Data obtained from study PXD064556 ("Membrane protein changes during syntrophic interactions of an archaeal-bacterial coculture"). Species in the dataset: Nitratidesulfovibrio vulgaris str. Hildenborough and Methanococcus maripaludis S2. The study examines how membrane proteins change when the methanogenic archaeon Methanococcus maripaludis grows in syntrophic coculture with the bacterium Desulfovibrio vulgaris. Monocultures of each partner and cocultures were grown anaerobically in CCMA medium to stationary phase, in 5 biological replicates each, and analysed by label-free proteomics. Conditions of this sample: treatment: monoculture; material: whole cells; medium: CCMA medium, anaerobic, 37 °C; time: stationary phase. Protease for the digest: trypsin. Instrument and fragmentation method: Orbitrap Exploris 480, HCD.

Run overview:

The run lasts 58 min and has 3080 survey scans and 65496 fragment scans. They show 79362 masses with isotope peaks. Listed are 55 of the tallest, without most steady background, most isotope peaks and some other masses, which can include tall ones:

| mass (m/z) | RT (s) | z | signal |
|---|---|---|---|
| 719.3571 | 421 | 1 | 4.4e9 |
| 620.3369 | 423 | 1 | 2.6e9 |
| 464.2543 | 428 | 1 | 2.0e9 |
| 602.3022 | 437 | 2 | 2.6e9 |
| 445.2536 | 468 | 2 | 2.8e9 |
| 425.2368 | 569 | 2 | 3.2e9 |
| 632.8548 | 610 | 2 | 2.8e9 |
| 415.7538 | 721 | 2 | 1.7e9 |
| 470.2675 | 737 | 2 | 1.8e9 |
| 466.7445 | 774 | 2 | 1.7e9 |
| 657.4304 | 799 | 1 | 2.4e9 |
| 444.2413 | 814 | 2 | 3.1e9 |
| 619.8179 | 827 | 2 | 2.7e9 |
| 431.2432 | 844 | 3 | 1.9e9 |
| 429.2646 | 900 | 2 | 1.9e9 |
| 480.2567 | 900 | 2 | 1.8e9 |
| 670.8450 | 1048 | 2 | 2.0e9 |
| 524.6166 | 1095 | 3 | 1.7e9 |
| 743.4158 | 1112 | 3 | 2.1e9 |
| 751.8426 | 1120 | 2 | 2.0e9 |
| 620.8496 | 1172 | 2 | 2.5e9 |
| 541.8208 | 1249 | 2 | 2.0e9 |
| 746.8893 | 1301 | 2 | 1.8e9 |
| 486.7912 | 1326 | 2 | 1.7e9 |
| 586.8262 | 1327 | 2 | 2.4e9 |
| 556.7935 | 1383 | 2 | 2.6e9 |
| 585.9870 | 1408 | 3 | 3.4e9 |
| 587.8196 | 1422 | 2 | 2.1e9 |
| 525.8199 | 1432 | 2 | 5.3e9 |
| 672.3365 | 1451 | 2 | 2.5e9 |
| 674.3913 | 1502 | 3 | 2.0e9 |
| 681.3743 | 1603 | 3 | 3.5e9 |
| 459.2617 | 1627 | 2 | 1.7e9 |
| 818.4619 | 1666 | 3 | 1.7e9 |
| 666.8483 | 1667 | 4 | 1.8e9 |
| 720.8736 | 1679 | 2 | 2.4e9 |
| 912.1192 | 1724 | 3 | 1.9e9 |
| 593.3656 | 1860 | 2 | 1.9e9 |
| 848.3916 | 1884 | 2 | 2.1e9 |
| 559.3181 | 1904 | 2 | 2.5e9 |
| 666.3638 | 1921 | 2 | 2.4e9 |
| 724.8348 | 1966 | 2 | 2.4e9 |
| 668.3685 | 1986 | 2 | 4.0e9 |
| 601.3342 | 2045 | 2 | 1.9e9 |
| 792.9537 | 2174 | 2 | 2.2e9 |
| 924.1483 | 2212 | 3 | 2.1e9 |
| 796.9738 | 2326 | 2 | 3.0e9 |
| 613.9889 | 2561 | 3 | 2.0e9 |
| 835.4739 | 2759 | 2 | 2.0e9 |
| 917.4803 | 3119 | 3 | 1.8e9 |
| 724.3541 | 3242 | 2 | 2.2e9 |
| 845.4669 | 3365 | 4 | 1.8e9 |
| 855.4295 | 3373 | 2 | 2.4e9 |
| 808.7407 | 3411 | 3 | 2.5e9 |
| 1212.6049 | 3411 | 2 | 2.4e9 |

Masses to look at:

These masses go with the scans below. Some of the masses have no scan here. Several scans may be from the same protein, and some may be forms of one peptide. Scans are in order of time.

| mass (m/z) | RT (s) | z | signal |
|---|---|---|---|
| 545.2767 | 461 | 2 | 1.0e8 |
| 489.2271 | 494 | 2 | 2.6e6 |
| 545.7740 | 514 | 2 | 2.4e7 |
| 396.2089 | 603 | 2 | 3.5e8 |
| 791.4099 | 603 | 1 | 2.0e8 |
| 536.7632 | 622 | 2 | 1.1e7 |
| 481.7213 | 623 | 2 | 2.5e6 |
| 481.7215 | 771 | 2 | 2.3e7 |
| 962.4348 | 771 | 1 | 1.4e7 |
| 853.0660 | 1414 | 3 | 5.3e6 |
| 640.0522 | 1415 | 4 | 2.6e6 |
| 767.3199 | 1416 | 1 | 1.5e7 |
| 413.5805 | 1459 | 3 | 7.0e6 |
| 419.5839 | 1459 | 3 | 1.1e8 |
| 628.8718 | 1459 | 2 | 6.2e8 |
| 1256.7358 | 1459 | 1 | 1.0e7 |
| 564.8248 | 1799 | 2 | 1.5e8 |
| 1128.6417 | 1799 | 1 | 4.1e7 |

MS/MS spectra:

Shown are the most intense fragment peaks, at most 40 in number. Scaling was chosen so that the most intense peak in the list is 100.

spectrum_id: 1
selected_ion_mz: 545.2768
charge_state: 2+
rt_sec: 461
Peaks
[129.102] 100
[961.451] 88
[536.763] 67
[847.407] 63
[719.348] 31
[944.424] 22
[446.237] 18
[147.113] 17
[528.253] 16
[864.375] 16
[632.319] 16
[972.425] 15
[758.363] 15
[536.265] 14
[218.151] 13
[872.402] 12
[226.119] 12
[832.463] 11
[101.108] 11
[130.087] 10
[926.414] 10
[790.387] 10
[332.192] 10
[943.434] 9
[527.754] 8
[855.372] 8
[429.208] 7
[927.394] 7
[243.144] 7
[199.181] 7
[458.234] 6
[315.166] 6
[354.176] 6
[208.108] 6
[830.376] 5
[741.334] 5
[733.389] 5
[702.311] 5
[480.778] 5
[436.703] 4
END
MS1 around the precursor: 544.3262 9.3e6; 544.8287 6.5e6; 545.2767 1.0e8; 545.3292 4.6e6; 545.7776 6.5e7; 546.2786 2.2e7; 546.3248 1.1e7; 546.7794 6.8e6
Assignment: KNGASWNNAK (confidence 99%)
Source protein: Ketol-acid reductoisomerase (NADP(+)) (ilvC, Q6LZH4)
Fragment assignments: 101.11 is a1 | 129.10 is y1-H2O | 130.09 is y1-NH3 | 147.11 is y1 | 218.15 is y2 | 226.12 is b2-NH3 | 243.14 is b2 | 315.17 is y3-NH3 | 332.19 is y3 | 354.18 is b4-NH3 | 429.21 is y4-NH3 | 436.70 is b8++ | 446.24 is y4 | 458.23 is b5 | 536.27 is prec-H2O++ | 536.76 is prec-NH3++ | 632.32 is y5 | 702.31 is y6-NH3 | 719.35 is y6 | 741.33 is b7-NH3 | 758.36 is b7 | 790.39 is y7 | 830.38 is y8-NH3 | 847.41 is y8 | 855.37 is b8-NH3 | 872.40 is b8 | 926.41 is b9-NH3 | 943.43 is b9 | 944.42 is y9-NH3 | 961.45 is y9

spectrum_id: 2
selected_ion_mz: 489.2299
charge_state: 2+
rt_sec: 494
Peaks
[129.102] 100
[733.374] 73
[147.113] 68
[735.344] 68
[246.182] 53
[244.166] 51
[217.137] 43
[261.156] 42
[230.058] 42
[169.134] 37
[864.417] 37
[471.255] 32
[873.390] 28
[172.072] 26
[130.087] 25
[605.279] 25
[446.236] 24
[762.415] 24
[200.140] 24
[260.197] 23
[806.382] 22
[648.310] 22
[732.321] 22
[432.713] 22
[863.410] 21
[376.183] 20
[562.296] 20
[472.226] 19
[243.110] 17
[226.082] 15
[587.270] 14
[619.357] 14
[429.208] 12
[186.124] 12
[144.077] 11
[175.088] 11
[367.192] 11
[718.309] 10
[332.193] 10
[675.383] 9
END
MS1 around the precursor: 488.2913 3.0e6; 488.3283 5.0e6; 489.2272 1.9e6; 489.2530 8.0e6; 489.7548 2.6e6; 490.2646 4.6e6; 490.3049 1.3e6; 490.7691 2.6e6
Against scan 1, this peptide measures about 112.09 Da lighter. Recurring here: that scan's y1, y3 and y4.
Assignment: NGASW(+15.99)NNAK (confidence 90%)
Source protein: Ketol-acid reductoisomerase (NADP(+)) (ilvC, Q6LZH4)
Fragment assignments: 129.10 is y1-H2O | 130.09 is y1-NH3 | 144.08 is a2 | 147.11 is y1 | 172.07 is b2 | 200.14 is y2-H2O | 226.08 is b3-NH3 | 243.11 is b3 | 332.19 is y3 | 429.21 is y4-NH3 | 446.24 is y4 | 648.31 is y5 | 718.31 is y6-NH3 | 735.34 is y6 | 806.38 is y7 | 863.41 is y8

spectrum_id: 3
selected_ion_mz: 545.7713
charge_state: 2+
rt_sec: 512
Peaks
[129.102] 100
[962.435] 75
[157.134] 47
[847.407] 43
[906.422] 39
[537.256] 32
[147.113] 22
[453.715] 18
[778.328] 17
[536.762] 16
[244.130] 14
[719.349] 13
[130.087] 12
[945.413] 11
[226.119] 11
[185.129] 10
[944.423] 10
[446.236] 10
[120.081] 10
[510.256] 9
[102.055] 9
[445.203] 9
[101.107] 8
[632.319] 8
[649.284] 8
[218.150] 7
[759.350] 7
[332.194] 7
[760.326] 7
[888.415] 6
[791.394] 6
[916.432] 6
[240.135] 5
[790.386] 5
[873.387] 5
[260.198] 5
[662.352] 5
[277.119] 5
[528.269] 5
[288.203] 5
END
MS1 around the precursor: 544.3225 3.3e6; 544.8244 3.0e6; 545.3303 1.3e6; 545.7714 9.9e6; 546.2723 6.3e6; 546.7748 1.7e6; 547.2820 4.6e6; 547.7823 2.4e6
Relative to scan 1, this peptide measures about 0.99 Da heavier. The peaks in common include that scan's y1, y2, y3, y4, y5, y6, y7 and y8. Shifted by that mass: that scan's b2 to 244.13, b7 to 759.35, b8 to 873.39, b9 to 944.42, y9 to 962.44.
Assignment: KN(+0.98)GASWNNAK (confidence 99%)
Source protein: Ketol-acid reductoisomerase (NADP(+)) (ilvC, Q6LZH4)
Fragment assignments: 101.11 is a1 | 129.10 is y1-H2O | 130.09 is y1-NH3 | 147.11 is y1 | 218.15 is y2 | 226.12 is b2-H2O | 244.13 is b2 | 332.19 is y3 | 446.24 is y4 | 536.76 is prec-H2O++ | 537.26 is prec-NH3++ | 632.32 is y5 | 719.35 is y6 | 759.35 is b7 | 790.39 is y7 | 847.41 is y8 | 873.39 is b8 | 916.43 is a9 | 944.42 is b9 | 945.41 is y9-NH3 | 962.44 is y9

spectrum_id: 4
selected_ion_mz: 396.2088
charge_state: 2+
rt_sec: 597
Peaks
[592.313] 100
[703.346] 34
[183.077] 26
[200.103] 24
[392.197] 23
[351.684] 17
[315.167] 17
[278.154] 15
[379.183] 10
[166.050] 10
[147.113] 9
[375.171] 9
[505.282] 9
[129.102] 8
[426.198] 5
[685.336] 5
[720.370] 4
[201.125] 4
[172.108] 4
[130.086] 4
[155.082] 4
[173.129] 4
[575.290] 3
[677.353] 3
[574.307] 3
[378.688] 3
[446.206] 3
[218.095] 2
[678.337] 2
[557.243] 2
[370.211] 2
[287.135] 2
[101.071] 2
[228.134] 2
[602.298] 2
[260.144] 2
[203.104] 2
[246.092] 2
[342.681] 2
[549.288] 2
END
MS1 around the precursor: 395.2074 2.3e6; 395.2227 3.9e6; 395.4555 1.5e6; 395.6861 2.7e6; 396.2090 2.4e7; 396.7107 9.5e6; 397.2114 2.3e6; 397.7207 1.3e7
Assignment: AQSLNMK (confidence 99%)
Source protein: Ketol-acid reductoisomerase (NADP(+)) (ilvC, Q6LZH4)
Fragment assignments: 101.07 is imm Q | 129.10 is y1-H2O | 130.09 is y1-NH3 | 147.11 is y1 | 172.11 is a2 | 173.13 is int. SL-CO | 183.08 is b2-NH3 | 200.10 is b2 | 201.13 is int. SL | 218.10 is int. NM-CO | 228.13 is int. LN | 246.09 is int. NM | 260.14 is y2-H2O | 278.15 is y2 | 287.14 is b3 | 315.17 is int. SLN | 351.68 is y6-H2O++ | 375.17 is y3-NH3 | 392.20 is y3 | 446.21 is int. SLNM | 505.28 is y4 | 574.31 is y5-H2O | 575.29 is y5-NH3 | 592.31 is y5 | 703.35 is y6-NH3 | 720.37 is y6

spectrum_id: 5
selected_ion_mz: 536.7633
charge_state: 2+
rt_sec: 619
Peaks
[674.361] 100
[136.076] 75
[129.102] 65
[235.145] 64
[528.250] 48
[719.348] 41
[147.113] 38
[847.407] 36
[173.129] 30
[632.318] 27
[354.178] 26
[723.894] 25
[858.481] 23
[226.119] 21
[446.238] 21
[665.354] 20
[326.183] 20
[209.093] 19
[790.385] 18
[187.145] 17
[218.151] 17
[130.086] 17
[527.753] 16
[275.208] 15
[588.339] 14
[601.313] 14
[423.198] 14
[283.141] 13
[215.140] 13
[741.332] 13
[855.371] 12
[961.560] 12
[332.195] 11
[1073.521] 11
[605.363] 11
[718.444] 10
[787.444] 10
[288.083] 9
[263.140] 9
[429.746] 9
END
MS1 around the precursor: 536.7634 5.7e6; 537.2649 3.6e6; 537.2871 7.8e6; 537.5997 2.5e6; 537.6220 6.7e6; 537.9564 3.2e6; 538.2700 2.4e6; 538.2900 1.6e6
Against scan 1, this peptide measures about 17.03 Da lighter. The peaks in common include that scan's y1, y2, y3, y4, y5, y6, y7 and y8. Shifted by that mass: that scan's b2 to 226.12, b7 to 741.33, b8 to 855.37.
Assignment: KN(-17.03)GASWNNAK (confidence 70%)
Source protein: Ketol-acid reductoisomerase (NADP(+)) (ilvC, Q6LZH4), if the peptide is right
Fragment assignments: 129.10 is y1-H2O | 130.09 is y1-NH3 | 147.11 is y1 | 209.09 is b2-NH3 | 218.15 is y2 | 226.12 is b2 | 283.14 is b3 | 326.18 is a4 | 332.20 is y3 | 354.18 is b4 | 423.20 is b5-H2O | 446.24 is y4 | 527.75 is prec-H2O++ | 528.25 is prec-NH3++ | 632.32 is y5 | 719.35 is y6 | 741.33 is b7 | 790.39 is y7 | 847.41 is y8 | 855.37 is b8

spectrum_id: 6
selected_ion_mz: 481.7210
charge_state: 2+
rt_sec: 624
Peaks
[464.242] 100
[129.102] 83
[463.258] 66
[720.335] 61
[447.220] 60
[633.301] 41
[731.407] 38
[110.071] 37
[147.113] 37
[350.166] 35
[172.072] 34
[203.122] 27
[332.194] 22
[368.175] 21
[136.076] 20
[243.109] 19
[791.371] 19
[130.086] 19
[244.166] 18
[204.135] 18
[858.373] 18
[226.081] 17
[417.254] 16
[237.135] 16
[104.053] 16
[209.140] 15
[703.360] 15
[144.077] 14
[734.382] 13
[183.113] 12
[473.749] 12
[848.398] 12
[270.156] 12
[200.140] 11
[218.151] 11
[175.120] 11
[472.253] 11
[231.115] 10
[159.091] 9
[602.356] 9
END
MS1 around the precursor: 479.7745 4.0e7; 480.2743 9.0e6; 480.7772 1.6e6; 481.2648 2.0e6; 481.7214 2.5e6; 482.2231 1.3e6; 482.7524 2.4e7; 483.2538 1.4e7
Against scan 3, this peptide measures about 128.10 Da lighter. Recurring here: that scan's y1, y2 and y3.
Assignment: NGASWN(+0.98)NAK (confidence 95%); NGASWNN(+0.98)AK (confidence 5%)
Source protein: Ketol-acid reductoisomerase (NADP(+)) (ilvC, Q6LZH4)
Fragment assignments (top candidate): 129.10 is y1-H2O | 130.09 is y1-NH3 | 144.08 is a2 | 147.11 is y1 | 159.09 is imm W | 172.07 is b2 | 200.14 is y2-H2O | 218.15 is y2 | 226.08 is b3-NH3 | 243.11 is b3 | 332.19 is y3 | 447.22 is y4 | 633.30 is y5 | 720.34 is y6 | 791.37 is y7 | 848.40 is y8

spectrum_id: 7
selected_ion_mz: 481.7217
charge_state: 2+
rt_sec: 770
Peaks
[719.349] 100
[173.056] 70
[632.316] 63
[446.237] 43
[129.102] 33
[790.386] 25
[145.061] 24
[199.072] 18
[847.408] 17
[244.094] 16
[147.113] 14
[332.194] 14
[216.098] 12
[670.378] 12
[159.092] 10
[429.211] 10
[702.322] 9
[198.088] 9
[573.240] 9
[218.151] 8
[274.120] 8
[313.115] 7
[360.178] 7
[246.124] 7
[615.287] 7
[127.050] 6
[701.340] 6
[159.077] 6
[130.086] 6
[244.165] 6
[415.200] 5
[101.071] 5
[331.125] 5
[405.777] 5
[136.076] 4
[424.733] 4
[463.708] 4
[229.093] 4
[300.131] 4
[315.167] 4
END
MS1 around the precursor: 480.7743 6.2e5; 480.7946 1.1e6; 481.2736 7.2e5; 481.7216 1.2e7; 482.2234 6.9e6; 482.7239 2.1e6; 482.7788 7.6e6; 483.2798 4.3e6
The same precursor as scan 6, but 2 min later. A modification may sit on another residue here, which would move the fragments between the two sites. The peaks in common include that scan's y1, y2 and y3.
Assignment: N(+0.98)GASWNNAK (confidence 99%)
Source protein: Ketol-acid reductoisomerase (NADP(+)) (ilvC, Q6LZH4)
Fragment assignments: 129.10 is y1-H2O | 130.09 is y1-NH3 | 145.06 is a2 | 147.11 is y1 | 159.08 is int. AS | 159.09 is imm W | 173.06 is b2 | 216.10 is a3 | 218.15 is y2 | 229.09 is int. NN | 244.09 is b3 | 246.12 is int. SW-CO | 274.12 is int. SW | 300.13 is int. NNA | 313.12 is b4-H2O | 315.17 is y3-NH3 | 331.13 is b4 | 332.19 is y3 | 360.18 is y6++ | 415.20 is y8-H2O++ | 429.21 is y4-NH3 | 446.24 is y4 | 615.29 is y5-NH3 | 632.32 is y5 | 701.34 is y6-H2O | 702.32 is y6-NH3 | 719.35 is y6 | 790.39 is y7 | 847.41 is y8

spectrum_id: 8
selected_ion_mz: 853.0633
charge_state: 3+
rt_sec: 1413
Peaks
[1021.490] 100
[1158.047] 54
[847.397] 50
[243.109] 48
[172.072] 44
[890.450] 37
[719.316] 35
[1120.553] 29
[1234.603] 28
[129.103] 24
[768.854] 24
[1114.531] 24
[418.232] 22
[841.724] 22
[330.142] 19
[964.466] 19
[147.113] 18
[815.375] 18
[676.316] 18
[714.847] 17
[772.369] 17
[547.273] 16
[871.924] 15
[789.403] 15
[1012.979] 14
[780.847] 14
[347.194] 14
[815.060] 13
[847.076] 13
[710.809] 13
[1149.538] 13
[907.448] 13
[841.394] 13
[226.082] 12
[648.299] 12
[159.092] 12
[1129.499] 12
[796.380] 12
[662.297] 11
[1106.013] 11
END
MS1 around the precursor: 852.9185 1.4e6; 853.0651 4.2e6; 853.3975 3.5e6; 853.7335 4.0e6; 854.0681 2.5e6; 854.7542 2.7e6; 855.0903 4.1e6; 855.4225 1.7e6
Against scan 2, this peptide measures about 1579.72 Da heavier. Shared peaks include that scan's b2, b3 and y1.
Assignment: NGASWNNAKADGHNVMTIEEAAEK (confidence 99%)
Source protein: Ketol-acid reductoisomerase (NADP(+)) (ilvC, Q6LZH4)
Fragment assignments: 129.10 is y1-H2O | 147.11 is y1 | 159.09 is imm W | 172.07 is b2 | 226.08 is b3-NH3 | 243.11 is b3 | 330.14 is b4 | 347.19 is y3 | 418.23 is y4 | 547.27 is y5 | 662.30 is b13++ | 676.32 is y6 | 710.81 is b14-NH3++ | 714.85 is y13++ | 719.32 is b14++ | 768.85 is b15++ | 772.37 is y21+++ | 789.40 is y7 | 847.40 is prec-NH3+++ | 871.92 is y16++ | 890.45 is y8 | 907.45 is y17++ | 964.47 is y18++ | 1012.98 is y19-NH3++ | 1021.49 is y9 | 1106.01 is b21++ | 1114.53 is y20++ | 1120.55 is y10 | 1129.50 is b11 | 1149.54 is y21-NH3++ | 1158.05 is y21++ | 1234.60 is y11

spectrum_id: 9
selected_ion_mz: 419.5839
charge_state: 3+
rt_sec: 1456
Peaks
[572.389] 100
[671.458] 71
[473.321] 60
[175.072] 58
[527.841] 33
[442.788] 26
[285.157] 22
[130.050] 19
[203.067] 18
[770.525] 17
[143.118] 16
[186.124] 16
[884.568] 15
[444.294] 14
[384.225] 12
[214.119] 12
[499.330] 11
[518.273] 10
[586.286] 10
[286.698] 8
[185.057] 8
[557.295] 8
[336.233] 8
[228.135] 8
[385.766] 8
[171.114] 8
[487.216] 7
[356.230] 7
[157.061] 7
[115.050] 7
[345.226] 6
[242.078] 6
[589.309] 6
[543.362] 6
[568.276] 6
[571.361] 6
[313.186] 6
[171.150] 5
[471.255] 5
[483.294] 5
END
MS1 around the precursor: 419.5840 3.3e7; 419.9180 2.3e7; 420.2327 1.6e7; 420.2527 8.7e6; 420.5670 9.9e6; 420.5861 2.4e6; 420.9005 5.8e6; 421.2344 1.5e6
Assignment: DSGLNVVVGLRK (confidence 99%)
Source protein: Ketol-acid reductoisomerase (NADP(+)) (ilvC, Q6LZH4)
Fragment assignments: 143.12 is int. GL-CO | 171.11 is int. GL | 175.07 is a2 | 185.06 is b2-H2O | 186.12 is int. NV-CO | 203.07 is b2 | 214.12 is int. NV | 228.14 is int. LN | 242.08 is b3-H2O | 285.16 is int. GLN | 286.70 is y5++ | 313.19 is int. NVV | 336.23 is y6++ | 384.23 is int. GLNV | 385.77 is y7++ | 442.79 is y8++ | 473.32 is y4 | 487.22 is b5 | 499.33 is y9++ | 527.84 is y10++ | 568.28 is b6-H2O | 571.36 is y11++ | 572.39 is y5 | 586.29 is b6 | 671.46 is y6 | 770.53 is y7 | 884.57 is y8

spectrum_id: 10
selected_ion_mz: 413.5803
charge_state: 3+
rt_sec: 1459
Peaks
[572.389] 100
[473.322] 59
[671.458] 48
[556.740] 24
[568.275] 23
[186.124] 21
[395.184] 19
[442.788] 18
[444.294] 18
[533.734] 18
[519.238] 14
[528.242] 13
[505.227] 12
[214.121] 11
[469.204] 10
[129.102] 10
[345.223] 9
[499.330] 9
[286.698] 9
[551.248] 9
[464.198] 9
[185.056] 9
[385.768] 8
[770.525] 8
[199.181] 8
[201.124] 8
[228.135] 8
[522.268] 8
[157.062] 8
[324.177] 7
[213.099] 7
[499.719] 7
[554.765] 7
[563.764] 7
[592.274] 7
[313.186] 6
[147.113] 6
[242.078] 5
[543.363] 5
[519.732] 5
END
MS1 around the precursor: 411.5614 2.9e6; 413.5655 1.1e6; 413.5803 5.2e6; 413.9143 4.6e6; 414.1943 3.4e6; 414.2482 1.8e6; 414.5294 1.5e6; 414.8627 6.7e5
Relative to scan 9, the neutral mass is about 18.01 Da lighter. Recurring here: scan 9's y4, y5, y5++, y6, y7, y7++, y8++ and y9++. Moved by the same mass: scan 9's b2 to 185.06, b5 to 469.20, b6 to 568.28.
Assignment: DS(-18.01)GLNVVVGLRK (confidence 50%); D(-18.01)SGLNVVVGLRK (confidence 40%)
Source protein: Ketol-acid reductoisomerase (NADP(+)) (ilvC, Q6LZH4)
Fragment assignments (top candidate): 129.10 is y1-H2O | 147.11 is y1 | 157.06 is a2 | 185.06 is b2 | 186.12 is int. NV-CO | 214.12 is int. NV | 228.14 is int. LN | 242.08 is b3 | 286.70 is y5++ | 313.19 is int. NVV | 385.77 is y7++ | 442.79 is y8++ | 469.20 is b5 | 473.32 is y4 | 499.33 is y9++ | 551.25 is b6-NH3 | 568.28 is b6 | 572.39 is y5 | 671.46 is y6 | 770.53 is y7

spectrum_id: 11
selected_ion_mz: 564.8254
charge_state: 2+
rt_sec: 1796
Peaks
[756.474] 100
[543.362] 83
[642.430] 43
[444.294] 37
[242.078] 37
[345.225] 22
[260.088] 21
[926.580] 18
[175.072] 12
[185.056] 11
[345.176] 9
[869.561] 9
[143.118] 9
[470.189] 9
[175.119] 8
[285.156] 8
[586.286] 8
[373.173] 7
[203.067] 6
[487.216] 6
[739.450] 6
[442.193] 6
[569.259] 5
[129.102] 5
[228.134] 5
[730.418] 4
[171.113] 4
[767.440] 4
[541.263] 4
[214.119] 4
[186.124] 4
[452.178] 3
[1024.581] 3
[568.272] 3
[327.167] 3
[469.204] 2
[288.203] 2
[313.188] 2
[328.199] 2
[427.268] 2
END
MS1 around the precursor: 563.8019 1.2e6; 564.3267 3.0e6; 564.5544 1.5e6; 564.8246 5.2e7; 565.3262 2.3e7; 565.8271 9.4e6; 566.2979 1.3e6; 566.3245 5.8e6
Against scan 9, the neutral mass is about 128.09 Da lighter. Recurring here: that scan's b2, b5 and b6. Moved by the same mass: that scan's y4 to 345.23 (y3 here), y5 to 444.29 (y4 here), y6 to 543.36 (y5 here), y7 to 642.43 (y6 here), y8 to 756.47 (y7 here).
Assignment: DSGLNVVVGLR (confidence 99%)
Source protein: Ketol-acid reductoisomerase (NADP(+)) (ilvC, Q6LZH4)
Fragment assignments: 143.12 is int. GL-CO | 171.11 is int. GL | 175.07 is a2 | 175.12 is y1 | 185.06 is b2-H2O | 186.12 is int. NV-CO | 203.07 is b2 | 214.12 is int. NV | 228.13 is int. LN | 242.08 is b3-H2O | 260.09 is b3 | 285.16 is int. GLN | 288.20 is y2 | 313.19 is int. NVV | 328.20 is y3-NH3 | 345.18 is a4 | 345.23 is y3 | 373.17 is b4 | 427.27 is y4-NH3 | 444.29 is y4 | 469.20 is b5-H2O | 470.19 is b5-NH3 | 487.22 is b5 | 543.36 is y5 | 568.27 is b6-H2O | 569.26 is b6-NH3 | 586.29 is b6 | 642.43 is y6 | 739.45 is y7-NH3 | 756.47 is y7 | 869.56 is y8 | 926.58 is y9

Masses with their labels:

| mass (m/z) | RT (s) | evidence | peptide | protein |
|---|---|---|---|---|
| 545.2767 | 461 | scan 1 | KNGASWNNAK | ilvC |
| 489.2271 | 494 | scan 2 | NGASW(+15.99)NNAK | ilvC |
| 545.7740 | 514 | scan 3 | KN(+0.98)GASWNNAK | ilvC |
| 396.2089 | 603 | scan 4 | AQSLNMK | ilvC |
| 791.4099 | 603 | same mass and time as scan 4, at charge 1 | AQSLNMK | ilvC |
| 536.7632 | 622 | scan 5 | KN(-17.03)GASWNNAK (uncertain) | ilvC, if the peptide is right |
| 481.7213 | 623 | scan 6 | NGASWN(+0.98)NAK (site uncertain) | ilvC |
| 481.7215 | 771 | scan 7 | N(+0.98)GASWNNAK | ilvC |
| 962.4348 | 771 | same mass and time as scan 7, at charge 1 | N(+0.98)GASWNNAK | ilvC |
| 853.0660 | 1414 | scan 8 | NGASWNNAKADGHNVMTIEEAAEK | ilvC |
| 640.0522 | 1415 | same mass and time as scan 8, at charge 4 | NGASWNNAKADGHNVMTIEEAAEK | ilvC |
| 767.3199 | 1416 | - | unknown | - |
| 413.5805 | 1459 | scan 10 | DS(-18.01)GLNVVVGLRK (site uncertain) | ilvC |
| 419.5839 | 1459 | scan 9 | DSGLNVVVGLRK | ilvC |
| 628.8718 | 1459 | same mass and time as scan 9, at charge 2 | DSGLNVVVGLRK | ilvC |
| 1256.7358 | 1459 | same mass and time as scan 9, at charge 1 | DSGLNVVVGLRK | ilvC |
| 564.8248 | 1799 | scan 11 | DSGLNVVVGLR | ilvC |
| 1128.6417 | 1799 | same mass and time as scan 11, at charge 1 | DSGLNVVVGLR | ilvC |

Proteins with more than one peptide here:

- Scans 1, 2, 3, 4, 6, 7, 8, 9, 10 and 11: 6 peptides of Ketol-acid reductoisomerase (NADP(+)) (ilvC, Q6LZH4). These scans cover residues 30-72 of its 330 residues. Scan 5 may belong here too.